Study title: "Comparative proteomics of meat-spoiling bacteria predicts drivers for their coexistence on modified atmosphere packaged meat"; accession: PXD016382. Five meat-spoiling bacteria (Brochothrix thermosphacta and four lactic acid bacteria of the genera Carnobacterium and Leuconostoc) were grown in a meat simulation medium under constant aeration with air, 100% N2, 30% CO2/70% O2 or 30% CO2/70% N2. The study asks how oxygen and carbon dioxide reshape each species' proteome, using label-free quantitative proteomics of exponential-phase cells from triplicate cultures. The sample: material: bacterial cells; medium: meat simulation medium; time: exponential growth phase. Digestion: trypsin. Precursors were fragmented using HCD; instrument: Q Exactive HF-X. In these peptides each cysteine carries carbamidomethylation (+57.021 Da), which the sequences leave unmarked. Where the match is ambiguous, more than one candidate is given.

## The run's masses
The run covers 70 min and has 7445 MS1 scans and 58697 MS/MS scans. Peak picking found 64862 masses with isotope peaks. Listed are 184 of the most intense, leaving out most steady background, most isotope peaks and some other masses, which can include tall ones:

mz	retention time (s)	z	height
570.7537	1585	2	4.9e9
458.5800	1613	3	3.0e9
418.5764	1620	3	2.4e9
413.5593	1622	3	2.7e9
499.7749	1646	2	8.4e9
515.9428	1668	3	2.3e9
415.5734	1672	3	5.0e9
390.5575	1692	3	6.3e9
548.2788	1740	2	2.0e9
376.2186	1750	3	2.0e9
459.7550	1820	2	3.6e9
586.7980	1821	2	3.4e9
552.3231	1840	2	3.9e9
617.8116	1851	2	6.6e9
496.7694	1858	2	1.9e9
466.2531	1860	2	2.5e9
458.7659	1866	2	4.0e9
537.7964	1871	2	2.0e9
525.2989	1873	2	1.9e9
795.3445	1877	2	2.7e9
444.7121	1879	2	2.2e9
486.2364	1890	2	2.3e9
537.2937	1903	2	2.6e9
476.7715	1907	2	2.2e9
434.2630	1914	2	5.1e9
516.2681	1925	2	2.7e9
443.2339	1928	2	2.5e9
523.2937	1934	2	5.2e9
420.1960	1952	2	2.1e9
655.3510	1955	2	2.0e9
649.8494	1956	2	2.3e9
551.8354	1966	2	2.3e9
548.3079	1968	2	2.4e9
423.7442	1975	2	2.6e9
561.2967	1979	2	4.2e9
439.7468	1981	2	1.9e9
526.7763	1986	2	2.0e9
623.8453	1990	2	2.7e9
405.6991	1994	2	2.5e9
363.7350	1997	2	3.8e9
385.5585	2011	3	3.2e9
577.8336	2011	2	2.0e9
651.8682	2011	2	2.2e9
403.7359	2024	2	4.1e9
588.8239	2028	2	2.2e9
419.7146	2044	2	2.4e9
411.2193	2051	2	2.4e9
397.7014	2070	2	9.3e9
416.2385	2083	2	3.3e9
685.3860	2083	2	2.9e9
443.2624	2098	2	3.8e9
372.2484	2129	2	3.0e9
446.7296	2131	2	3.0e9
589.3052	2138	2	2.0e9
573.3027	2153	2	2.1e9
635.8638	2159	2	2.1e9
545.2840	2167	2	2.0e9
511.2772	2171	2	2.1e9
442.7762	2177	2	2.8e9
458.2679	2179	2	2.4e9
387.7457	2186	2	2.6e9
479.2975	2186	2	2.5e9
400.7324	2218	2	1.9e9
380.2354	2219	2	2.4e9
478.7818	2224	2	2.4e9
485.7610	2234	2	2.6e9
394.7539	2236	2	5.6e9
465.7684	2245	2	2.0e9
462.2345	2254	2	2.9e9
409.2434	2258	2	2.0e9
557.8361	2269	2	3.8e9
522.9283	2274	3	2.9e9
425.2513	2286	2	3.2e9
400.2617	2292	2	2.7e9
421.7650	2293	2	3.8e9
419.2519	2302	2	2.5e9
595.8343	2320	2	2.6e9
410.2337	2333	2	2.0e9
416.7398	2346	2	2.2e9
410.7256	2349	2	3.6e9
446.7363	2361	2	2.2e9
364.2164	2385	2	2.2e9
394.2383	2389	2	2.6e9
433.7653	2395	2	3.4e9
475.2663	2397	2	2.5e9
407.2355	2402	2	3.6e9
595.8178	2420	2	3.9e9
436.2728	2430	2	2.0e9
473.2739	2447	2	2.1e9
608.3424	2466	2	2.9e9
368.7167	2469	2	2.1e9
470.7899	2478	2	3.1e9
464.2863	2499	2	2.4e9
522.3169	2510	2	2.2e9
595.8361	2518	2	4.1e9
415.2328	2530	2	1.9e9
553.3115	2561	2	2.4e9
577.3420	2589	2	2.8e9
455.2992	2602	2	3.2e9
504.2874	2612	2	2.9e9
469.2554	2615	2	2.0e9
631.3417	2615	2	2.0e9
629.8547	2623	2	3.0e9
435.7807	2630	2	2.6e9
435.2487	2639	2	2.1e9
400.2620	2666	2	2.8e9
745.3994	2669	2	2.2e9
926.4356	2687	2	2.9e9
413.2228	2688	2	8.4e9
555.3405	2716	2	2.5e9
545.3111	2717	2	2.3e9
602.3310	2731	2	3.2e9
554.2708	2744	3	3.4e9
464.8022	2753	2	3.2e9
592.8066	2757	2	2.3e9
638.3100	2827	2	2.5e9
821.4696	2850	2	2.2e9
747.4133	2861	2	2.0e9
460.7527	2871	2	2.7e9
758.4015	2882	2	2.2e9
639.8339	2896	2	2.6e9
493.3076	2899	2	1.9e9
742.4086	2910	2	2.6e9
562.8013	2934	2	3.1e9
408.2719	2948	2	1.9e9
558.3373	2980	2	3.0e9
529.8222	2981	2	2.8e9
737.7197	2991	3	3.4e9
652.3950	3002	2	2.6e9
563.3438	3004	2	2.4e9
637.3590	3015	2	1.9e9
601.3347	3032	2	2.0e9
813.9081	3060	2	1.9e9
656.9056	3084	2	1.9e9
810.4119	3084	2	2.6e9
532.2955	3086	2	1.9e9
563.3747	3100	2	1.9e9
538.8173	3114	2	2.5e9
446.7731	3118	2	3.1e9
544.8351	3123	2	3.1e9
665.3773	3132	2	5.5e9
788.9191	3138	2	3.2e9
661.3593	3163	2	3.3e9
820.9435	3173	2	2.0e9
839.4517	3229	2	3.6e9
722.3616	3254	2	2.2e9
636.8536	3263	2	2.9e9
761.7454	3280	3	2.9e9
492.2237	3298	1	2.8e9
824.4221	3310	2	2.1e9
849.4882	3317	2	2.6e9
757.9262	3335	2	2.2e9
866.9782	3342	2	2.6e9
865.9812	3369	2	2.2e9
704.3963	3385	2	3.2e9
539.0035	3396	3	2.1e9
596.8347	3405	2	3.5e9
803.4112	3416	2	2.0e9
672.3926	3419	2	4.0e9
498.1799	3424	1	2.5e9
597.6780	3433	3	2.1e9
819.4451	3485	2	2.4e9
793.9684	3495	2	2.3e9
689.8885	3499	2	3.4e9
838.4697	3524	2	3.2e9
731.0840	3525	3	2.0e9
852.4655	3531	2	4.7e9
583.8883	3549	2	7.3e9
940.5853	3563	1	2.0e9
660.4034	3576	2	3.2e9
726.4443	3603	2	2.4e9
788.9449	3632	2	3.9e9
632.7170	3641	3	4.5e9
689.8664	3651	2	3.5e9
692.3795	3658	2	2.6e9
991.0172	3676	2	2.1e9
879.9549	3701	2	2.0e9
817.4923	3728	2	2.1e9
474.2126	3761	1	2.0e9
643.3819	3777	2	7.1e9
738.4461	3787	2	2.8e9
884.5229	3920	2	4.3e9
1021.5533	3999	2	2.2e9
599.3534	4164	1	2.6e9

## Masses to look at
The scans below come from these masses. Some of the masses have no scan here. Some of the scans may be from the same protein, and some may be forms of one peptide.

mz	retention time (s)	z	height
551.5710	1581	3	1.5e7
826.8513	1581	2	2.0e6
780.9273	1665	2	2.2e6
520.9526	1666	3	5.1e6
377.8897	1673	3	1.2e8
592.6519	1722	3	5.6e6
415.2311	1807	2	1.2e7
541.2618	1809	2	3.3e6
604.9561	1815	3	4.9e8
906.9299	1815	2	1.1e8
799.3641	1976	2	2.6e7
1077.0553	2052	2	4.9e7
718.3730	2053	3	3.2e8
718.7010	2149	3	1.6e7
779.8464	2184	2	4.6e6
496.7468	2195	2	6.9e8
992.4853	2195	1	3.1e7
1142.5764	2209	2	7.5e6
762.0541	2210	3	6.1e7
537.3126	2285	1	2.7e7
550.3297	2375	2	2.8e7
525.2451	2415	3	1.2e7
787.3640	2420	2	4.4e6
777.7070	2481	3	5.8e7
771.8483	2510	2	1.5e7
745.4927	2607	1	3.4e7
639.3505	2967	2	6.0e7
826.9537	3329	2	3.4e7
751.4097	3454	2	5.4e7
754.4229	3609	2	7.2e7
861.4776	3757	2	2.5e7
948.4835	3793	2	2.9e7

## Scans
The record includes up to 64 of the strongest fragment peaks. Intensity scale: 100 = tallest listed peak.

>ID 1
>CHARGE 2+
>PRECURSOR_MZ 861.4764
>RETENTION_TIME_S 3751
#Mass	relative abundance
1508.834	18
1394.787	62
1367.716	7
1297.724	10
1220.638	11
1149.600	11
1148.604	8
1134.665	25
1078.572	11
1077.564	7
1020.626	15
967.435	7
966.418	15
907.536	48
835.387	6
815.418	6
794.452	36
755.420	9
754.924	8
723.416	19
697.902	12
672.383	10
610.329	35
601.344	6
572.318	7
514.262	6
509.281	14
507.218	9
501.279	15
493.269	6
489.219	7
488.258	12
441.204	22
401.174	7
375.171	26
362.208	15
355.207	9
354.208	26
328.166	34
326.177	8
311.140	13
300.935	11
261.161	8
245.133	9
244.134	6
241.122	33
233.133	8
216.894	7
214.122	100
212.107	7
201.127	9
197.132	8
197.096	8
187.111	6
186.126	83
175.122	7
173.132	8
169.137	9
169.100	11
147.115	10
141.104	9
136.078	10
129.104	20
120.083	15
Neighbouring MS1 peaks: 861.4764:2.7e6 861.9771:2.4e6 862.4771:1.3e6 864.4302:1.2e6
Leading candidate: NVNPYNILAITFTNK (0.99)
Explained peaks:
147.115,y1
261.161,y2
362.208,y3
509.281,y4
610.329,y5
723.416,y6
794.452,y7
907.536,y8
1020.626,y9
1134.665,y10
1297.724,y11
1394.787,y12
697.902,y12^2
1508.834,y13
754.924,y13^2
214.122,b2
328.166,b3
815.418,b7
129.104,y1-H2O
244.134,y2-NH3
197.096,b2-NH3
311.140,b3-NH3
186.126,a2
212.107,int(NP)
375.171,int(NPY)
488.258,int(PYNI)
489.219,int(NPYN)
601.344,int(PYNIL)
672.383,int(PYNILA)
120.083,imm F
136.078,imm Y
755.420,y13^2 isotope

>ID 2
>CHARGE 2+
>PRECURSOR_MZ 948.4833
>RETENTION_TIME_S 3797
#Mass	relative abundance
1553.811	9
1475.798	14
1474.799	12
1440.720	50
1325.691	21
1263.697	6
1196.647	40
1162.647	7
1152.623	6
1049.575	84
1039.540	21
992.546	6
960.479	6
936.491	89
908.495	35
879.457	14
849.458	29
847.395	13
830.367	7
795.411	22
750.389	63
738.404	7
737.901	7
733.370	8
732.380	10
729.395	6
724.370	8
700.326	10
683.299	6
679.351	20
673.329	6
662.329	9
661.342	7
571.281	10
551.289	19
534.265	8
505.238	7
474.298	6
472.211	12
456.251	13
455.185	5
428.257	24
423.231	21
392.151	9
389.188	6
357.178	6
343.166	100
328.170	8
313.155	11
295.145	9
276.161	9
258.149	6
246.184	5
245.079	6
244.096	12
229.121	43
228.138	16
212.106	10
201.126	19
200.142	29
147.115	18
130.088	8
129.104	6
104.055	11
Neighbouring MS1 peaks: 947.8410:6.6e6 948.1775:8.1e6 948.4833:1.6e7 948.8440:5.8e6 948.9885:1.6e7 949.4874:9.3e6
Leading candidate: VENIDEFLSVAQQFEK (0.99)
Explained peaks:
147.115,y1
276.161,y2
423.231,y3
551.289,y4
679.351,y5
750.389,y6
849.458,y7
936.491,y8
1049.575,y9
1196.647,y10
1325.691,y11
1440.720,y12
1553.811,y13
229.121,b2
343.166,b3
456.251,b4
571.281,b5
700.326,b6
847.395,b7
960.479,b8
129.104,y1-H2O
130.088,y1-NH3
258.149,y2-H2O
534.265,y4-NH3
661.342,y5-H2O
662.329,y5-NH3
732.380,y6-H2O
683.299,b6-NH3
830.367,b7-NH3
201.126,a2
428.257,a4
200.142,int(NI-CO)
228.138,int(NI)
244.096,int(EN)
245.079,int(DE)
392.151,int(DEF)
472.211,int(ENID)
505.238,int(IDEF)

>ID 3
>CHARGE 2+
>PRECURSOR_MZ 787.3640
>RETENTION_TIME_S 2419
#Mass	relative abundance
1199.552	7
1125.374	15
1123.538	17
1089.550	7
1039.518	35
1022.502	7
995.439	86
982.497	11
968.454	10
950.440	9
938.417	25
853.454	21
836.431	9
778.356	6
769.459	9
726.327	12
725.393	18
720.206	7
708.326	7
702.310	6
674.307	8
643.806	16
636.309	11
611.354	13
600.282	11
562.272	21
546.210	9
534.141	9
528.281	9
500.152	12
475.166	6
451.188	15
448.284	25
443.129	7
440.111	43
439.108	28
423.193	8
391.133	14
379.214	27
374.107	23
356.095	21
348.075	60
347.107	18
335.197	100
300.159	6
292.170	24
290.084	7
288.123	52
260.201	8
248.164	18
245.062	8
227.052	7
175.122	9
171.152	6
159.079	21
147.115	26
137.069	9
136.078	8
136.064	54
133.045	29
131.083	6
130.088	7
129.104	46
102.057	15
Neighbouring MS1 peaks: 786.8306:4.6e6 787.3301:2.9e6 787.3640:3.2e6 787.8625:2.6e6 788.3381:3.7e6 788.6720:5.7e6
Leading candidate: SAEYKGPDMTDFGR (0.99)
Explained peaks:
175.122,y1
379.214,y3
938.417,y8
995.439,y9
1123.538,y10
562.272,y10^2
643.806,y11^2
708.326,y12^2
159.079,b2
288.123,b3
451.188,b4
636.309,b6
131.083,a2
423.193,a4
778.356,p-H2O^2
102.057,imm E
136.078,imm Y

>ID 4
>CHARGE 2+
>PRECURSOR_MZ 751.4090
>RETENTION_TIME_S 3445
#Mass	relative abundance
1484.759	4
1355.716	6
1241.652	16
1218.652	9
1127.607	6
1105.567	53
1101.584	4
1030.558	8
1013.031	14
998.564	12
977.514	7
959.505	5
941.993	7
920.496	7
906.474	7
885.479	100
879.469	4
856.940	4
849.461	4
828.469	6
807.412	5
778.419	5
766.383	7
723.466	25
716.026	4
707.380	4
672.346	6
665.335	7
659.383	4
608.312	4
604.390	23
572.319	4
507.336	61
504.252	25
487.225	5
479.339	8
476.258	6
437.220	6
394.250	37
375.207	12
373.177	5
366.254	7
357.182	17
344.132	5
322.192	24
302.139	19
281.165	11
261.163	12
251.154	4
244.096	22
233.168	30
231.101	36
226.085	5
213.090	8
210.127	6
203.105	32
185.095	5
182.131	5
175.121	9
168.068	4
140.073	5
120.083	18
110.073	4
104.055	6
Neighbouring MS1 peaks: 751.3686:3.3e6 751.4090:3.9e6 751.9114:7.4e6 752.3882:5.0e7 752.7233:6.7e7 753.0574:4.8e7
Leading candidate: FINEIPEELLER (0.99)
Explained peaks:
175.121,y1
659.383,y5
885.479,y7
998.564,y8
1127.607,y9
1241.652,y10
261.163,b2
375.207,b3
504.252,b4
487.225,b4-NH3
233.168,a2
476.258,a4
357.182,int(INE)
120.083,imm F

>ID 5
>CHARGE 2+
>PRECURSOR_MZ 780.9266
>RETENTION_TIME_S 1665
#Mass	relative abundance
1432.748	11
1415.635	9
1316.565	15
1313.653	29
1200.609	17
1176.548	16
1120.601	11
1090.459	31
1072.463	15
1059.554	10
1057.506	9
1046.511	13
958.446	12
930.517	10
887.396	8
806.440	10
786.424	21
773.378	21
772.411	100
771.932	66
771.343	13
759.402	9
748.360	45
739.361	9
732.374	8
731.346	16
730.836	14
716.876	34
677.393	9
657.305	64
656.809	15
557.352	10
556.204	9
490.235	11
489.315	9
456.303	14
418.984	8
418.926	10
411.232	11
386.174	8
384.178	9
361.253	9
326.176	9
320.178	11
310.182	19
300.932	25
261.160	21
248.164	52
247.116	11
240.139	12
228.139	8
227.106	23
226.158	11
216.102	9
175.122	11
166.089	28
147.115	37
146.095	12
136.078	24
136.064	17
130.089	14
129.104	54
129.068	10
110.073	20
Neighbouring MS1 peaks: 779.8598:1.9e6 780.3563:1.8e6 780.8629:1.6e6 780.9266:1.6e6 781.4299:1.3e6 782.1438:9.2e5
Leading candidate: KPNTTNVESTGAITK (0.99)
Explained peaks:
147.115,y1
248.164,y2
361.253,y3
489.315,y5
677.393,y7
806.440,y8
1120.601,y11
1432.748,y14
716.876,y14^2
226.158,b2
1200.609,b12
129.104,y1-H2O
130.089,y1-NH3
772.411,p-NH3^2

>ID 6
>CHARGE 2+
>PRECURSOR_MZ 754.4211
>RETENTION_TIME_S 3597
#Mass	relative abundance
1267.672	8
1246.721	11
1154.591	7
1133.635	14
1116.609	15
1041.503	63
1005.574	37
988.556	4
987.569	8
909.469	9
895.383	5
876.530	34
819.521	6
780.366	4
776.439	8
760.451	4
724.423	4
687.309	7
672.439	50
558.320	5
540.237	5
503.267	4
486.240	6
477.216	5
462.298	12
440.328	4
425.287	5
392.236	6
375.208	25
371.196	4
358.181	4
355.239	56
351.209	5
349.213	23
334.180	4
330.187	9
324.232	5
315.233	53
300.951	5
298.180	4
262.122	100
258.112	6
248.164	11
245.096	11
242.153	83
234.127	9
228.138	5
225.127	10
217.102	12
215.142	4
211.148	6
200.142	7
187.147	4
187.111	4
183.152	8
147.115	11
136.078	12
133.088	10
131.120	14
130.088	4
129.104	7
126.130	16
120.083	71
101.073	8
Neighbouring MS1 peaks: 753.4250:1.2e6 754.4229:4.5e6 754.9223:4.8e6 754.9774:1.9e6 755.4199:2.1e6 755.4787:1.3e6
Leading candidate: FNLQEGFPLLTTK (0.99)
Explained peaks:
147.115,y1
248.164,y2
349.213,y3
462.298,y4
672.439,y6
876.530,y8
1005.574,y9
1133.635,y10
1246.721,y11
262.122,b2
375.208,b3
503.267,b4
129.104,y1-H2O
130.088,y1-NH3
987.569,y9-H2O
988.556,y9-NH3
1116.609,y10-NH3
558.320,y10-H2O^2
245.096,b2-NH3
358.181,b3-NH3
486.240,b4-NH3
234.127,a2
183.152,int(PL-CO)
187.147,int(LT-CO)
200.142,int(NL-CO)
211.148,int(PL)
215.142,int(LT)
228.138,int(NL)
258.112,int(QE)
324.232,int(PLL)
371.196,int(LQE)
101.073,imm Q
120.083,imm F
Probable co-eluting peptide: LQLIPSGIFYDDK (2+, m/z 754.91): b2 242.153, b3 355.239, y4 540.237, y5 687.309, y9 1041.503, y10 1154.591, y11 1267.672

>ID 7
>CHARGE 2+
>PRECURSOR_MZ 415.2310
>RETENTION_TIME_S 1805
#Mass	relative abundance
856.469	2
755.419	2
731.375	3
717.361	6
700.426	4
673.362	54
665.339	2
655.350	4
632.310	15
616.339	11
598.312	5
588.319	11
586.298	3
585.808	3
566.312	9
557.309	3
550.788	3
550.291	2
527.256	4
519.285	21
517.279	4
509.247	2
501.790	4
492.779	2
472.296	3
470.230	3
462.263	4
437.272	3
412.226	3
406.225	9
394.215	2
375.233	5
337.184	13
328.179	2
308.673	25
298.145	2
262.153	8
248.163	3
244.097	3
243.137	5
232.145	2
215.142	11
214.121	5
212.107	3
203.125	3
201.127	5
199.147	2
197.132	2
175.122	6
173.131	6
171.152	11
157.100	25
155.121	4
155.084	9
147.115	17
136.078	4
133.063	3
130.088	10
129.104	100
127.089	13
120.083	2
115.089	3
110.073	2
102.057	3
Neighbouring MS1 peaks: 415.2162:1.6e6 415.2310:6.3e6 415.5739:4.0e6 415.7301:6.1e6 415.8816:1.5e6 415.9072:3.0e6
Leading candidate: GVGPGSLDK (0.85)
Explained peaks:
147.115,y1
375.233,y3
462.263,y4
519.285,y5
616.339,y6
308.673,y6^2
673.362,y7
337.184,y7^2
157.100,b2
214.121,b3
130.088,y1-NH3
655.350,y7-H2O
328.179,y7-H2O^2
665.339,b8-H2O
129.104,a2
406.225,p-H2O^2
127.089,int(GP-CO)
155.084,int(GP)
173.131,int(SL-CO)
201.127,int(SL)
212.107,int(GPG)
470.230,int(PGSLD)

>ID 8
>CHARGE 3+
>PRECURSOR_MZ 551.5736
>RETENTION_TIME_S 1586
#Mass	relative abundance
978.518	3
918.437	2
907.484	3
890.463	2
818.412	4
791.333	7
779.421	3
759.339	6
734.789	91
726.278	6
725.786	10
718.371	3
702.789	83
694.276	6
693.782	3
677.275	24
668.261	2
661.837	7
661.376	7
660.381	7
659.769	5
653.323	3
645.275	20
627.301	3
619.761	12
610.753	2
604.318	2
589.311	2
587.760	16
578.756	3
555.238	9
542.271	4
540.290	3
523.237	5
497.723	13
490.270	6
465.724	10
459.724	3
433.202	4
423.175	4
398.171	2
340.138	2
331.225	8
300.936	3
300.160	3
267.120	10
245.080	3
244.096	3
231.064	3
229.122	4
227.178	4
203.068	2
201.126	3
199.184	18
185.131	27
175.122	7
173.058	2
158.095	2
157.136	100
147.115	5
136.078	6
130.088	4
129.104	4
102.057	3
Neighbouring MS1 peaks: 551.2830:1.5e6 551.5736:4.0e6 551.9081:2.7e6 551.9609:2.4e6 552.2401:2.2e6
Leading candidate: ALDDEDEM(ox)EEERR (0.90)
Explained peaks:
175.122,y1
331.225,y2
589.311,y4
433.202,y6^2
497.723,y7^2
555.238,y8^2
619.761,y9^2
677.275,y10^2
734.789,y11^2
791.333,y12^2
185.131,b2
300.160,b3
158.095,y1-NH3
465.724,y7-CH4SO^2
523.237,y8-CH4SO^2
587.760,y9-CH4SO^2
610.753,y9-H2O^2
645.275,y10-CH4SO^2
702.789,y11-CH4SO^2
725.786,y11-H2O^2
726.278,y11-NH3^2
157.136,a2
201.126,int(LD-CO)
203.068,int(DD-CO)
229.122,int(LD)
231.064,int(DD)
245.080,int(DE)
102.057,imm E

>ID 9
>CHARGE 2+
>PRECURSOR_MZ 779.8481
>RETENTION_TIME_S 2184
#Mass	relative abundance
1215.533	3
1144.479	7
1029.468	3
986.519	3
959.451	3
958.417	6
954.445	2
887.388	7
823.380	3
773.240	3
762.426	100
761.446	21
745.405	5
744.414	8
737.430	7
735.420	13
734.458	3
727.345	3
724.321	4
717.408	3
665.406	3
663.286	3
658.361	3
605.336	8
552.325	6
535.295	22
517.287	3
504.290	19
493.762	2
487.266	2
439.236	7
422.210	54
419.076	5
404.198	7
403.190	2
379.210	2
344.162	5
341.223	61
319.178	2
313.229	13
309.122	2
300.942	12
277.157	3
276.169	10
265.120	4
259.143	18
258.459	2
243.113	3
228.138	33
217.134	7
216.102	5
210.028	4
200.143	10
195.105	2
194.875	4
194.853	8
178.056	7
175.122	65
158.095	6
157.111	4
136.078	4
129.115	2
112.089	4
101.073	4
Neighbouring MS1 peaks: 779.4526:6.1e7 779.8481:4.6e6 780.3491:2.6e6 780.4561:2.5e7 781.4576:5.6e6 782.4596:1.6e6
Leading candidate: TNQADAAYLEM(ox)CR (0.99)
Explained peaks:
175.122,y1
724.321,y5
887.388,y6
958.417,y7
1029.468,y8
1215.533,y10
216.102,b2
344.162,b3
157.111,y1-H2O
158.095,y1-NH3
101.073,imm Q
112.089,imm R-NH3
129.115,imm R
136.078,imm Y

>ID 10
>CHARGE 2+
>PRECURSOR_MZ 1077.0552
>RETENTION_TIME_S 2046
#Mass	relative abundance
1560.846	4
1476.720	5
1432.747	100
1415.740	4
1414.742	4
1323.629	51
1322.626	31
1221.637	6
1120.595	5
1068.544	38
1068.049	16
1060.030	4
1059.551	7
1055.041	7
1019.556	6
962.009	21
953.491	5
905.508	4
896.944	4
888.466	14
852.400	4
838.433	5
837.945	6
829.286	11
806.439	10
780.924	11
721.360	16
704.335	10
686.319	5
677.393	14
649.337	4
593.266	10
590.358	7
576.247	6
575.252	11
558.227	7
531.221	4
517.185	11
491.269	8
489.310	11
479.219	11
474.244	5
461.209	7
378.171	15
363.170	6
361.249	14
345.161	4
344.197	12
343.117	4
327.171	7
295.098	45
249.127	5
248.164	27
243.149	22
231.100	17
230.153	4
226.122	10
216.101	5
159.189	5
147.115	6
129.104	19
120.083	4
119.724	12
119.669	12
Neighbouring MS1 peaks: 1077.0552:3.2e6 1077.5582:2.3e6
Against scan 5, this peptide measures about 592.26 Da heavier. Recurring here: scan 5's y1, y2, y3, y5, y7, y8, y11 and y14.
Leading candidate: TEFTNKPNTTNVESTGAITK (0.99)
Explained peaks:
147.115,y1
248.164,y2
361.249,y3
489.310,y5
590.358,y6
677.393,y7
806.439,y8
905.508,y9
1019.556,y10
1120.595,y11
1221.637,y12
1432.747,y14
1560.846,y15
780.924,y15^2
837.945,y16^2
888.466,y17^2
962.009,y18^2
231.100,b2
378.171,b3
479.219,b4
593.266,b5
721.360,b6
1476.720,b13
129.104,y1-H2O
230.153,y2-H2O
1414.742,y14-H2O
953.491,y18-NH3^2
461.209,b4-H2O
575.252,b5-H2O
704.335,b6-NH3
852.400,b16-H2O^2
1068.049,p-H2O^2
1068.544,p-NH3^2
216.101,int(TN)
243.149,int(NK)
249.127,int(FT)
344.197,int(TNK)
345.161,int(FTN-H2O)
363.170,int(FTN)
491.269,int(FTNK)
120.083,imm F
1415.740,y14-H2O isotope

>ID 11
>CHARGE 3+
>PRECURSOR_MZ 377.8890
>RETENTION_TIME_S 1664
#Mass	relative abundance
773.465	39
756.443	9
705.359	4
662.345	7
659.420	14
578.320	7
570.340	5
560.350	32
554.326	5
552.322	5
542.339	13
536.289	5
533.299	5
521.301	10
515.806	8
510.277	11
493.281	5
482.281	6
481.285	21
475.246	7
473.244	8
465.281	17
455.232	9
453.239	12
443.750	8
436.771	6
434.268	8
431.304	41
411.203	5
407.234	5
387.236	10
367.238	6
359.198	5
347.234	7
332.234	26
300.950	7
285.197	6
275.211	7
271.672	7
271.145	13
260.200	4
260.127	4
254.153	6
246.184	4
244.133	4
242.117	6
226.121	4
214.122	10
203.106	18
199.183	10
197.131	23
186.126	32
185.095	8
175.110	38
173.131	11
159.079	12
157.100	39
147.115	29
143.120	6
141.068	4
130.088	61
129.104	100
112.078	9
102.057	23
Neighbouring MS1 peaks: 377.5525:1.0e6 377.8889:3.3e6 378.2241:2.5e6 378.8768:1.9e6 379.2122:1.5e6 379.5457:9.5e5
Leading candidate: TTGVNVEVGKK (0.99)
Explained peaks:
147.115,y1
275.211,y2
332.234,y3
431.304,y4
560.350,y5
659.420,y6
773.465,y7
387.236,y7^2
436.771,y8^2
465.281,y9^2
515.806,y10^2
203.106,b2
260.127,b3
359.198,b4
473.244,b5
493.281,b10^2
129.104,y1-H2O
130.088,y1-NH3
542.339,y5-H2O
271.672,y5-H2O^2
756.443,y7-NH3
185.095,b2-H2O
242.117,b3-H2O
455.232,b5-H2O
175.110,a2
141.068,int(TG-H2O)
157.100,int(GV)
159.079,int(TG)
186.126,int(GK)
214.122,int(VN)
271.145,int(GVN)
285.197,int(VGK)
102.057,imm E

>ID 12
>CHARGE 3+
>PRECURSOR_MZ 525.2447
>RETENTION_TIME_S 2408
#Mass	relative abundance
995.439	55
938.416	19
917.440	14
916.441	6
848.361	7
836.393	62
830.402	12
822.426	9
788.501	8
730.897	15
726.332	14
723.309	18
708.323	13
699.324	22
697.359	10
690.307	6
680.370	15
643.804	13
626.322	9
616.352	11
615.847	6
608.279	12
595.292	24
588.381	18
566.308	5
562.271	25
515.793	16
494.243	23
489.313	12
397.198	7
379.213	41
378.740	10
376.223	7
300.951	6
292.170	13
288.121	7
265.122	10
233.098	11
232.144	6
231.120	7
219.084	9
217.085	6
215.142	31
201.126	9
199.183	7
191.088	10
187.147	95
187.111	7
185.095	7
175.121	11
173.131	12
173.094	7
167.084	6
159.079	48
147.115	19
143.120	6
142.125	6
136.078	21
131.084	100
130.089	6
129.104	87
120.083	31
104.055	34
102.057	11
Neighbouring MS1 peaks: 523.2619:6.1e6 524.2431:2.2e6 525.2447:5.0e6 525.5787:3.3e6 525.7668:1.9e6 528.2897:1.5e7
Same neutral mass as scan 3, at another charge and at about the same time. Recurring here: that scan's b3, y1, y3, y8, y9, y10^2, y11^2 and y12^2.
Leading candidate: SAEYKGPDMTDFGR (0.99)
Explained peaks:
175.121,y1
232.144,y2
379.213,y3
494.243,y4
595.292,y5
726.332,y6
938.416,y8
995.439,y9
562.271,y10^2
643.804,y11^2
708.323,y12^2
159.079,b2
288.121,b3
699.324,y12-H2O^2
131.084,a2
217.085,int(TD)
233.098,int(MT)
292.170,int(YK)
102.057,imm E
104.055,imm M
120.083,imm F
136.078,imm Y

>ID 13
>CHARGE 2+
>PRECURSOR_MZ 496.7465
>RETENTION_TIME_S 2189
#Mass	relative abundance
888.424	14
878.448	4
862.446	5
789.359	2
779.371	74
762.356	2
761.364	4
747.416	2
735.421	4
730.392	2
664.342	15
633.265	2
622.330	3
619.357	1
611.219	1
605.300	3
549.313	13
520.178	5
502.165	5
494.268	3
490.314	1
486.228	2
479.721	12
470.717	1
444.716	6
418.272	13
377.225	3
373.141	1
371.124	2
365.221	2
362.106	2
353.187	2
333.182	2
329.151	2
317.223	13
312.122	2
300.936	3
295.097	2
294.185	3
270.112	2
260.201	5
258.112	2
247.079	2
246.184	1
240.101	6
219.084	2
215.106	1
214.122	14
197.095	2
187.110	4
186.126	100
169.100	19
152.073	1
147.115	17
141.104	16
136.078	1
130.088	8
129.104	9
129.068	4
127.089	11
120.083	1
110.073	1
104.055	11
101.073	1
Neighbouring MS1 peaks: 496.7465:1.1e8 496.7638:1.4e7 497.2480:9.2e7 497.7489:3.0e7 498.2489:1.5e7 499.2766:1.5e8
Leading candidate: NVDDMTGLK (0.99)
Explained peaks:
147.115,y1
260.201,y2
317.223,y3
418.272,y4
549.313,y5
664.342,y6
779.371,y7
878.448,y8
214.122,b2
329.151,b3
129.104,y1-H2O
130.088,y1-NH3
761.364,y7-H2O
197.095,b2-NH3
312.122,b3-NH3
186.126,a2
187.110,int(VD-CO)
215.106,int(VD)
362.106,int(DDM)
104.055,imm M
Probable co-eluting peptide: MDQEIMVK (2+, m/z 497.25): y2 246.184, b2 247.079, y3 377.225, y4 490.314, y5 619.357, y6 747.416, y7 862.446

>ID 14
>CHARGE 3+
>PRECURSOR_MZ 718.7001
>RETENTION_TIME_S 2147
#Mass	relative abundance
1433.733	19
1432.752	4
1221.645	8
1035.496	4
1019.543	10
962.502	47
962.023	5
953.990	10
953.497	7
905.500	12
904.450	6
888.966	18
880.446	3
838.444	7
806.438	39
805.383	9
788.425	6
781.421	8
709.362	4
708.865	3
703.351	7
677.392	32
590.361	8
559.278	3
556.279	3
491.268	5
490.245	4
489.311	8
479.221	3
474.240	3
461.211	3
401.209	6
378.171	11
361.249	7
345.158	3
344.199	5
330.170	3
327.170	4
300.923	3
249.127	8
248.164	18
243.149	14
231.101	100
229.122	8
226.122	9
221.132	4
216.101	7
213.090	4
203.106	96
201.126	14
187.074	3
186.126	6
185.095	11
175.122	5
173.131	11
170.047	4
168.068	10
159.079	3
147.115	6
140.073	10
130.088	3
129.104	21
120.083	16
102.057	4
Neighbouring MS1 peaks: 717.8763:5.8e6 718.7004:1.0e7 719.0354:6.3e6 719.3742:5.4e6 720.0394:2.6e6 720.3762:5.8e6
Relative to scan 10, this peptide measures about 0.98 Da heavier. Recurring here: scan 10's y3, y5, y6, y7, y8, y9, y10 and y12. Moved by the same mass, divided by the ion's charge: that scan's y14 to 1433.733, y15^2 to 781.421, y16^2 to 838.444, y17^2 to 888.966, y18^2 to 962.502.
Leading candidate: TEFTNKPN(deam)TTNVESTGAITK (0.95)
Explained peaks:
147.115,y1
248.164,y2
361.249,y3
489.311,y5
590.361,y6
677.392,y7
806.438,y8
905.500,y9
1019.543,y10
1221.645,y12
1433.733,y14
781.421,y15^2
838.444,y16^2
888.966,y17^2
962.502,y18^2
231.101,b2
378.171,b3
479.221,b4
129.104,y1-H2O
130.088,y1-NH3
788.425,y8-H2O
880.446,y17-NH3^2
953.497,y18-H2O^2
953.990,y18-NH3^2
213.090,b2-H2O
461.211,b4-H2O
703.351,b6-H2O
203.106,a2
159.079,int(TG)
201.126,int(VE-CO)
216.101,int(TN)
221.132,int(FT-CO)
229.122,int(VE)
243.149,int(NK)
249.127,int(FT)
344.199,int(TNK)
491.268,int(FTNK)
102.057,imm E
120.083,imm F

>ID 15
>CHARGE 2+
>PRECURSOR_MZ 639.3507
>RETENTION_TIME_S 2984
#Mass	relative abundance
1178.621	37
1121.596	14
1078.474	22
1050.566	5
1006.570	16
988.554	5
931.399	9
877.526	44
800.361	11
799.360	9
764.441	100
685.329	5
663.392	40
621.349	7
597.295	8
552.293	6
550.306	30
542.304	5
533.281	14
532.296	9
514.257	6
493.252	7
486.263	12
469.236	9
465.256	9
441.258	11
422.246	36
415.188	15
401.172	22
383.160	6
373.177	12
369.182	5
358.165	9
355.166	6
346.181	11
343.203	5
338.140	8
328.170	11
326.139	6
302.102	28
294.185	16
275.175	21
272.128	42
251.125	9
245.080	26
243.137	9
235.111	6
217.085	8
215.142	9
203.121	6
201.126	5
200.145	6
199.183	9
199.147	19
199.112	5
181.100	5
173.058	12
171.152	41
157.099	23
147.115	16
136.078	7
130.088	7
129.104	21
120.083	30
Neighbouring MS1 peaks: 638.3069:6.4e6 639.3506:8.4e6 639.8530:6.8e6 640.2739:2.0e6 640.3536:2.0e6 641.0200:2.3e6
Leading candidate: VGDELTIQFGAK (0.99)
Explained peaks:
147.115,y1
275.175,y3
422.246,y4
550.306,y5
663.392,y6
764.441,y7
877.526,y8
1006.570,y9
1121.596,y10
1178.621,y11
157.099,b2
272.128,b3
401.172,b4
514.257,b5
130.088,y1-NH3
201.126,y2-NH3
533.281,y5-NH3
988.554,y9-H2O
552.293,y10-H2O^2
383.160,b4-H2O
597.295,b6-H2O
129.104,a2
373.177,a4
486.263,a5
173.058,int(GD)
215.142,int(LT)
217.085,int(DE-CO)
243.137,int(EL)
245.080,int(DE)
302.102,int(GDE)
343.203,int(TIQ)
358.165,int(DEL)
415.188,int(GDEL)
120.083,imm F

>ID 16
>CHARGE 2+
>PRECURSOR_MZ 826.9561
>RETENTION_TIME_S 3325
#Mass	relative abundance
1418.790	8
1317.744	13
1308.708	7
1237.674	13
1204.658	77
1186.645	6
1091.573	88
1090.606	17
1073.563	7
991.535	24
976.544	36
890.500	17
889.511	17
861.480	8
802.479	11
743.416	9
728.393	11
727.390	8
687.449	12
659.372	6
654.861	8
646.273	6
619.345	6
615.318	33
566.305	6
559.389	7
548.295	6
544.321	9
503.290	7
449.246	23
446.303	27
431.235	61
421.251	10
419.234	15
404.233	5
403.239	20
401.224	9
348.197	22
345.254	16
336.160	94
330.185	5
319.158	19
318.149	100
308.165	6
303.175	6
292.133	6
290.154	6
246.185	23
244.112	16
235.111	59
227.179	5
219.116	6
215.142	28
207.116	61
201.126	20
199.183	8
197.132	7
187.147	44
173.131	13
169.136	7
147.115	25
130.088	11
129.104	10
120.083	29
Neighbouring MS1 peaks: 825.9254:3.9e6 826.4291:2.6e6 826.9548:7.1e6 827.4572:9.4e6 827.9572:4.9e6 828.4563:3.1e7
Leading candidate: SFTILDSSDQLTVVK (0.99)
Explained peaks:
147.115,y1
246.185,y2
345.254,y3
446.303,y4
559.389,y5
687.449,y6
802.479,y7
889.511,y8
976.544,y9
1091.573,y10
1204.658,y11
1317.744,y12
659.372,y12^2
1418.790,y13
235.111,b2
336.160,b3
449.246,b4
129.104,y1-H2O
130.088,y1-NH3
1073.563,y10-H2O
1186.645,y11-H2O
318.149,b3-H2O
431.235,b4-H2O
544.321,b5-H2O
207.116,a2
308.165,a3
421.251,a4
173.131,int(TV-CO)
187.147,int(TI-CO)
197.132,int(TI-H2O)
199.183,int(IL-CO)
201.126,int(TV)
215.142,int(TI)
227.179,int(IL)
120.083,imm F

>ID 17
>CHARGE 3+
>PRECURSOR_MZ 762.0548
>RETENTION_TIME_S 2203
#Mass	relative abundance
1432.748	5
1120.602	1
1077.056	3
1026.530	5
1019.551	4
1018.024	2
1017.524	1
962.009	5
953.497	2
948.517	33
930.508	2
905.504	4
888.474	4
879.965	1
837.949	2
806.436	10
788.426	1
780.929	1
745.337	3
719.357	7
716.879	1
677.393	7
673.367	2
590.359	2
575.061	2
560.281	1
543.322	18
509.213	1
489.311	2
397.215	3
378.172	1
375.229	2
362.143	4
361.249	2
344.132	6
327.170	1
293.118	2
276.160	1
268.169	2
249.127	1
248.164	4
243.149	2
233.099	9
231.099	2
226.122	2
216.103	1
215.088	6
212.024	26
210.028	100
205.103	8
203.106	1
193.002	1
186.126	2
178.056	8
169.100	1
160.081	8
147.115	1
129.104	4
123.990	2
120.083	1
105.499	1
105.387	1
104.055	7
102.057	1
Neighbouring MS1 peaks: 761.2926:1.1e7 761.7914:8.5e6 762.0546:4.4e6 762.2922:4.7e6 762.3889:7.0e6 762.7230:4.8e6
Compared with scan 10, this peptide measures about 131.05 Da heavier. Shared peaks include that scan's y9, y10, y11, y14, y15^2, y16^2, y17^2 and y18^2. Shifted by that mass: scan 10's b2 to 362.143 (b3 here), b3 to 509.213 (b4 here).
Leading candidate: MTEFTNKPNTTNVESTGAITK (0.99)
Explained peaks:
147.115,y1
248.164,y2
361.249,y3
489.311,y5
590.359,y6
677.393,y7
806.436,y8
905.504,y9
1019.551,y10
1120.602,y11
1432.748,y14
716.879,y14^2
780.929,y15^2
837.949,y16^2
888.474,y17^2
962.009,y18^2
1026.530,y19^2
1077.056,y20^2
233.099,b2
362.143,b3
509.213,b4
129.104,y1-H2O
788.426,y8-H2O
879.965,y17-NH3^2
953.497,y18-NH3^2
1017.524,y19-H2O^2
1018.024,y19-NH3^2
215.088,b2-H2O
344.132,b3-H2O
205.103,a2
378.172,int(TEF)
102.057,imm E
104.055,imm M
120.083,imm F

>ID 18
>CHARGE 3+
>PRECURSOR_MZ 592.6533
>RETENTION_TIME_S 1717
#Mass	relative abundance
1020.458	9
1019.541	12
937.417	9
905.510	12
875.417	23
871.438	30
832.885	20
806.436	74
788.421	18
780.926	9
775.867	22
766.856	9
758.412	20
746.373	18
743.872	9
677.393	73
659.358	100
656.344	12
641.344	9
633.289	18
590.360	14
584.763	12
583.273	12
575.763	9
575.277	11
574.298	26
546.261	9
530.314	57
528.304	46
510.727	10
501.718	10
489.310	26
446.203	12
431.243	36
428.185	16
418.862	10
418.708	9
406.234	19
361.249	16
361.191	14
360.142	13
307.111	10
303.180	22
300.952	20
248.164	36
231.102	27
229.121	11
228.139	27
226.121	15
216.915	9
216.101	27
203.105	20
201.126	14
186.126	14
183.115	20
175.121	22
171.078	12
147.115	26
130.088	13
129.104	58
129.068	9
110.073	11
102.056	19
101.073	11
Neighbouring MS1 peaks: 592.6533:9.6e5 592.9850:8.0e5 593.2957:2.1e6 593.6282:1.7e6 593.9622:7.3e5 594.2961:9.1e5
Against scan 5, this peptide measures about 215.10 Da heavier. The peaks in common include scan 5's y1, y2, y3, y5, y7 and y8.
Leading candidate: TNKPNTTNVESTGAITK (0.99)
Explained peaks:
147.115,y1
248.164,y2
361.249,y3
489.310,y5
590.360,y6
677.393,y7
806.436,y8
905.510,y9
780.926,y15^2
216.101,b2
656.344,b6
871.438,b8
129.104,y1-H2O
130.088,y1-NH3
788.421,y8-H2O
102.056,imm E

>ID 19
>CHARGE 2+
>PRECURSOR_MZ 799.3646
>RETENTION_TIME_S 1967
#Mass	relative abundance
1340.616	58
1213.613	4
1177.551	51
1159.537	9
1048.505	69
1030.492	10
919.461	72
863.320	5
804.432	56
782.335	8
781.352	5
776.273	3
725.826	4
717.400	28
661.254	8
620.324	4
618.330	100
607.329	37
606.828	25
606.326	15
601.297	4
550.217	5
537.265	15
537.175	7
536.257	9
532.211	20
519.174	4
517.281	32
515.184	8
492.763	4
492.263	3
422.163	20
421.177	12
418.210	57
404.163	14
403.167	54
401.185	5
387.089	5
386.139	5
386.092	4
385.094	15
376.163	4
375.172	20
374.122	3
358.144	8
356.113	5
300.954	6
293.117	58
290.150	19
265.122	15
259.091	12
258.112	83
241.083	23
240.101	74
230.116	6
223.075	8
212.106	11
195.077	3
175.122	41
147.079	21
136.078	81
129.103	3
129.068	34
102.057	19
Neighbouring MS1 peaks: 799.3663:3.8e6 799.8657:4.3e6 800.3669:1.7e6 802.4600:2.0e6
Leading candidate: EQYEEDSVTVQDR (0.99)
Explained peaks:
175.122,y1
290.150,y2
418.210,y3
517.281,y4
618.330,y5
717.400,y6
804.432,y7
919.461,y8
1048.505,y9
1177.551,y10
1340.616,y11
258.112,b2
421.177,b3
550.217,b4
401.185,y3-NH3
601.297,y5-NH3
1030.492,y9-H2O
1159.537,y10-H2O
240.101,b2-H2O
241.083,b2-NH3
403.167,b3-H2O
532.211,b4-H2O
661.254,b5-H2O
863.320,b7-H2O
102.057,a1
230.116,a2
265.122,int(YE-CO)
293.117,int(YE)
356.113,int(EED-H2O)
374.122,int(EED)
422.163,int(YEE)
136.078,imm Y

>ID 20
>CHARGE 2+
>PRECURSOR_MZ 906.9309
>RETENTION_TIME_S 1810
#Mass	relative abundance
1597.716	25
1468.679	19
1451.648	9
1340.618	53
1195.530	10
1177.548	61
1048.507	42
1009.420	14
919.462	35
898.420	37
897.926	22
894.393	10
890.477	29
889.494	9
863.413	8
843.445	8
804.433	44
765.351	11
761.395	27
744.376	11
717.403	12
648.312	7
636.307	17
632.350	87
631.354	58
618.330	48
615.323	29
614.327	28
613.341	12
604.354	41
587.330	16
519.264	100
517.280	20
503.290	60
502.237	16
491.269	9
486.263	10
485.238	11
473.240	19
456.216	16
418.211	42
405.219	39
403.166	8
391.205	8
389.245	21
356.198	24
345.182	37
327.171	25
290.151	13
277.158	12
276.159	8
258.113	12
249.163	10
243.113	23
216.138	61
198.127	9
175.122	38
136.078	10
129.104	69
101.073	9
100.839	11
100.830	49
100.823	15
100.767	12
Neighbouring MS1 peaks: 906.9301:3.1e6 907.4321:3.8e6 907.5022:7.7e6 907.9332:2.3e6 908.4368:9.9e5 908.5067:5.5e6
Compared with scan 19, this peptide measures about 215.13 Da heavier. Shared peaks include that scan's y4, y5, y6, y7, y8, y9, y10 and y11. Moved by the same mass: scan 19's b2 to 473.240 (b4 here), b3 to 636.307 (b5 here), b4 to 765.351 (b6 here).
Leading candidate: SKEQYEEDSVTVQDR (0.99)
Explained peaks:
175.122,y1
290.151,y2
418.211,y3
517.280,y4
618.330,y5
717.403,y6
804.433,y7
919.462,y8
1048.507,y9
1177.548,y10
1340.618,y11
1468.679,y12
1597.716,y13
863.413,y14^2
216.138,b2
345.182,b3
473.240,b4
636.307,b5
765.351,b6
894.393,b7
1009.420,b8
1195.530,b10
1451.648,y12-NH3
198.127,b2-H2O
327.171,b3-H2O
456.216,b4-NH3
897.926,p-H2O^2
898.420,p-NH3^2
258.113,int(EQ)
101.073,imm Q
136.078,imm Y

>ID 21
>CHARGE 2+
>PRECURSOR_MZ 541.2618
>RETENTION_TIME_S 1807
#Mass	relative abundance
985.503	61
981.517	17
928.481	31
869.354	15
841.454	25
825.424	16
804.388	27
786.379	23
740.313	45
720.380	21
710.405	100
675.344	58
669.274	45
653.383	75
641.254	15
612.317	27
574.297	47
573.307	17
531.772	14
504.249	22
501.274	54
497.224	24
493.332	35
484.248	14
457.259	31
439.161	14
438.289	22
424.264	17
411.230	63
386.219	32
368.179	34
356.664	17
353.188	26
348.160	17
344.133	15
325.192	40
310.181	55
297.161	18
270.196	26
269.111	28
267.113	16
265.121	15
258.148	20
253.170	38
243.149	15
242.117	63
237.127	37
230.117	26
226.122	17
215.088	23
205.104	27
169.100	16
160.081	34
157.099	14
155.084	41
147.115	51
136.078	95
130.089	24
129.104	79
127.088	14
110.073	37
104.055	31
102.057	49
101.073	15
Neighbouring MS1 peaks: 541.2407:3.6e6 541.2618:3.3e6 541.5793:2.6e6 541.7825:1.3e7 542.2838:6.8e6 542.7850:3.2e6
Leading candidate: MTEFTNKPN (0.45)
Explained peaks:
230.117,y2
573.307,y5
720.380,y6
215.088,b2-H2O
344.133,b3-H2O
205.104,a2
104.055,imm M

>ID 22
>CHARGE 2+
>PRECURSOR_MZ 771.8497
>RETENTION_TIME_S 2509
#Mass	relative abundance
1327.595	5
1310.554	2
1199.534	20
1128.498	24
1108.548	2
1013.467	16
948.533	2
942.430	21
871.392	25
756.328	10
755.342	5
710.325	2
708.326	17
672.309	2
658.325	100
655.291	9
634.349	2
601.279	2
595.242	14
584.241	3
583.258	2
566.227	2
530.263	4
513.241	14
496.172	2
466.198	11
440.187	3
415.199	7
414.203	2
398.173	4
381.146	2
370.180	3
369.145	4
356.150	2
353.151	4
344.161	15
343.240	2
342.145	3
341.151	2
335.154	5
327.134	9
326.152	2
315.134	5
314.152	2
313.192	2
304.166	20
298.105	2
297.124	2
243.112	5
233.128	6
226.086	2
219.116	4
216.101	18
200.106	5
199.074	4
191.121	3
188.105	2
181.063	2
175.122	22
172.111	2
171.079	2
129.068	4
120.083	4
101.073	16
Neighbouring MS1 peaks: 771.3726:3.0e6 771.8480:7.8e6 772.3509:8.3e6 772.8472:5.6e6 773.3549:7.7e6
Against scan 9, this peptide measures about 16.00 Da lighter. Recurring here: that scan's b2, b3 and y1. Shifted by that mass: scan 9's y5 to 708.326, y6 to 871.392, y7 to 942.430, y8 to 1013.467, y10 to 1199.534.
Leading candidate: TNQADAAYLEMCR (0.99)
Explained peaks:
175.122,y1
335.154,y2
466.198,y3
595.242,y4
708.326,y5
871.392,y6
942.430,y7
1013.467,y8
1128.498,y9
1199.534,y10
1327.595,y11
216.101,b2
344.161,b3
415.199,b4
672.309,b7
655.291,y11-H2O^2
199.074,b2-NH3
326.152,b3-H2O
327.134,b3-NH3
398.173,b4-NH3
583.258,b6-H2O
584.241,b6-NH3
188.105,a2
172.111,int(QA-CO)
200.106,int(QA)
243.112,int(NQ)
314.152,int(NQA)
315.134,int(QAD)
101.073,imm Q

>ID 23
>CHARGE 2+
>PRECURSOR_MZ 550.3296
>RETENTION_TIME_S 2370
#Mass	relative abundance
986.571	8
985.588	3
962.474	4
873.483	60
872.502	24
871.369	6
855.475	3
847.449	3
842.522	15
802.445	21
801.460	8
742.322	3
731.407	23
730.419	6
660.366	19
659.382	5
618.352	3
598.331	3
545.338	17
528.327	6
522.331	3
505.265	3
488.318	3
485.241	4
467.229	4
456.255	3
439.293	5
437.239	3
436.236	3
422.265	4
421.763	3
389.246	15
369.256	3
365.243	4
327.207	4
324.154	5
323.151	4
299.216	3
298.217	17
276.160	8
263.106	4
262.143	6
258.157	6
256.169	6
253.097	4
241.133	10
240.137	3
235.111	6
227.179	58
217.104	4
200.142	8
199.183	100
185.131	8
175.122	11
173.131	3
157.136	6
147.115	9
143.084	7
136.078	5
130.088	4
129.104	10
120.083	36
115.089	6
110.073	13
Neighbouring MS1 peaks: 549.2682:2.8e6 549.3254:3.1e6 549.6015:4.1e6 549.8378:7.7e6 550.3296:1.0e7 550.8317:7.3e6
Leading candidate: ILAAAN(deam)GVIEK (0.99)
Explained peaks:
147.115,y1
276.160,y2
389.246,y3
488.318,y4
545.338,y5
660.366,y6
731.407,y7
802.445,y8
873.483,y9
437.239,y9^2
986.571,y10
227.179,b2
298.217,b3
369.256,b4
129.104,y1-H2O
130.088,y1-NH3
855.475,y9-H2O
199.183,a2
115.089,int(AA-CO)
143.084,int(AA)
157.136,int(LA-CO)
185.131,int(LA)
256.169,int(LAA)
327.207,int(LAAA)

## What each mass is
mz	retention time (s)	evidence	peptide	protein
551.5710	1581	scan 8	ALDDEDEM(ox)EEERR	pcrA
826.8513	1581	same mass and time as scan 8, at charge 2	ALDDEDEM(ox)EEERR	pcrA
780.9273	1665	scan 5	KPNTTNVESTGAITK	Alkaline shock protein 23 (A0A1D2LB21)
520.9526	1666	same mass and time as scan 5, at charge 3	KPNTTNVESTGAITK	Alkaline shock protein 23 (A0A1D2LB21)
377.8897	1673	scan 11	TTGVNVEVGKK	Alkaline shock protein 23 (A0A1D2LB21)
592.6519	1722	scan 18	TNKPNTTNVESTGAITK	Alkaline shock protein 23 (A0A1D2LB21)
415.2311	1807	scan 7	GVGPGSLDK	pcrA
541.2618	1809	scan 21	MTEFTNKPN (only a guess)	Alkaline shock protein 23 (A0A1D2LB21), if the peptide is right
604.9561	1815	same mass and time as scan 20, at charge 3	SKEQYEEDSVTVQDR	Alkaline shock protein 23 (A0A1D2LB21)
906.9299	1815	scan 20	SKEQYEEDSVTVQDR	Alkaline shock protein 23 (A0A1D2LB21)
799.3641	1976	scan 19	EQYEEDSVTVQDR	Alkaline shock protein 23 (A0A1D2LB21)
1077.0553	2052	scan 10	TEFTNKPNTTNVESTGAITK	Alkaline shock protein 23 (A0A1D2LB21)
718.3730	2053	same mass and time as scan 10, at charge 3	TEFTNKPNTTNVESTGAITK	Alkaline shock protein 23 (A0A1D2LB21)
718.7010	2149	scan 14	TEFTNKPN(deam)TTNVESTGAITK	Alkaline shock protein 23 (A0A1D2LB21)
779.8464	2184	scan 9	TNQADAAYLEM(ox)CR	thyA
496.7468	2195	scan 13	NVDDMTGLK	Alkaline shock protein 23 (A0A1D2LB21)
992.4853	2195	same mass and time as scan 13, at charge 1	NVDDMTGLK	Alkaline shock protein 23 (A0A1D2LB21)
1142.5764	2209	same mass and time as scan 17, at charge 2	MTEFTNKPNTTNVESTGAITK	Alkaline shock protein 23 (A0A1D2LB21)
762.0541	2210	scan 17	MTEFTNKPNTTNVESTGAITK	Alkaline shock protein 23 (A0A1D2LB21)
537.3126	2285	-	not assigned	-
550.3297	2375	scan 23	ILAAAN(deam)GVIEK	pcrA
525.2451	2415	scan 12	SAEYKGPDMTDFGR	thyA
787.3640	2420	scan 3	SAEYKGPDMTDFGR	thyA
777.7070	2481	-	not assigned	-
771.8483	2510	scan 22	TNQADAAYLEMCR	thyA
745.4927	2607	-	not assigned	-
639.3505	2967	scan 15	VGDELTIQFGAK	hslR
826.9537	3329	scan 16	SFTILDSSDQLTVVK	pcrA
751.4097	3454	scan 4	FINEIPEELLER	pcrA
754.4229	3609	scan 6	FNLQEGFPLLTTK	thyA
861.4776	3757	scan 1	NVNPYNILAITFTNK	pcrA
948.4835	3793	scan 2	VENIDEFLSVAQQFEK	pcrA

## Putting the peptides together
- Scans 1, 2, 4, 7, 8, 16 and 23: 7 peptides of ATP-dependent DNA helicase (pcrA, A0A2X0S2N2). These scans cover residues 53-67, 112-126, 292-302, 419-427, 507-522, 588-600 and 635-646 of its 736 residues.
- Scans 3, 6, 9, 12 and 22: 3 peptides of Thymidylate synthase (thyA, A0A1D2KV23). These scans cover residues 2-14, 41-53 and 96-109 of its 319 residues.
- Scans 5, 10, 11, 13, 14, 17, 18, 19 and 20: 8 peptides of Alkaline shock protein 23 (CNY62_12520, A0A1D2LB21). These scans cover residues 1-21, 66-76, 106-114 and 127-141 of its 181 residues. Scan 21 may belong here too.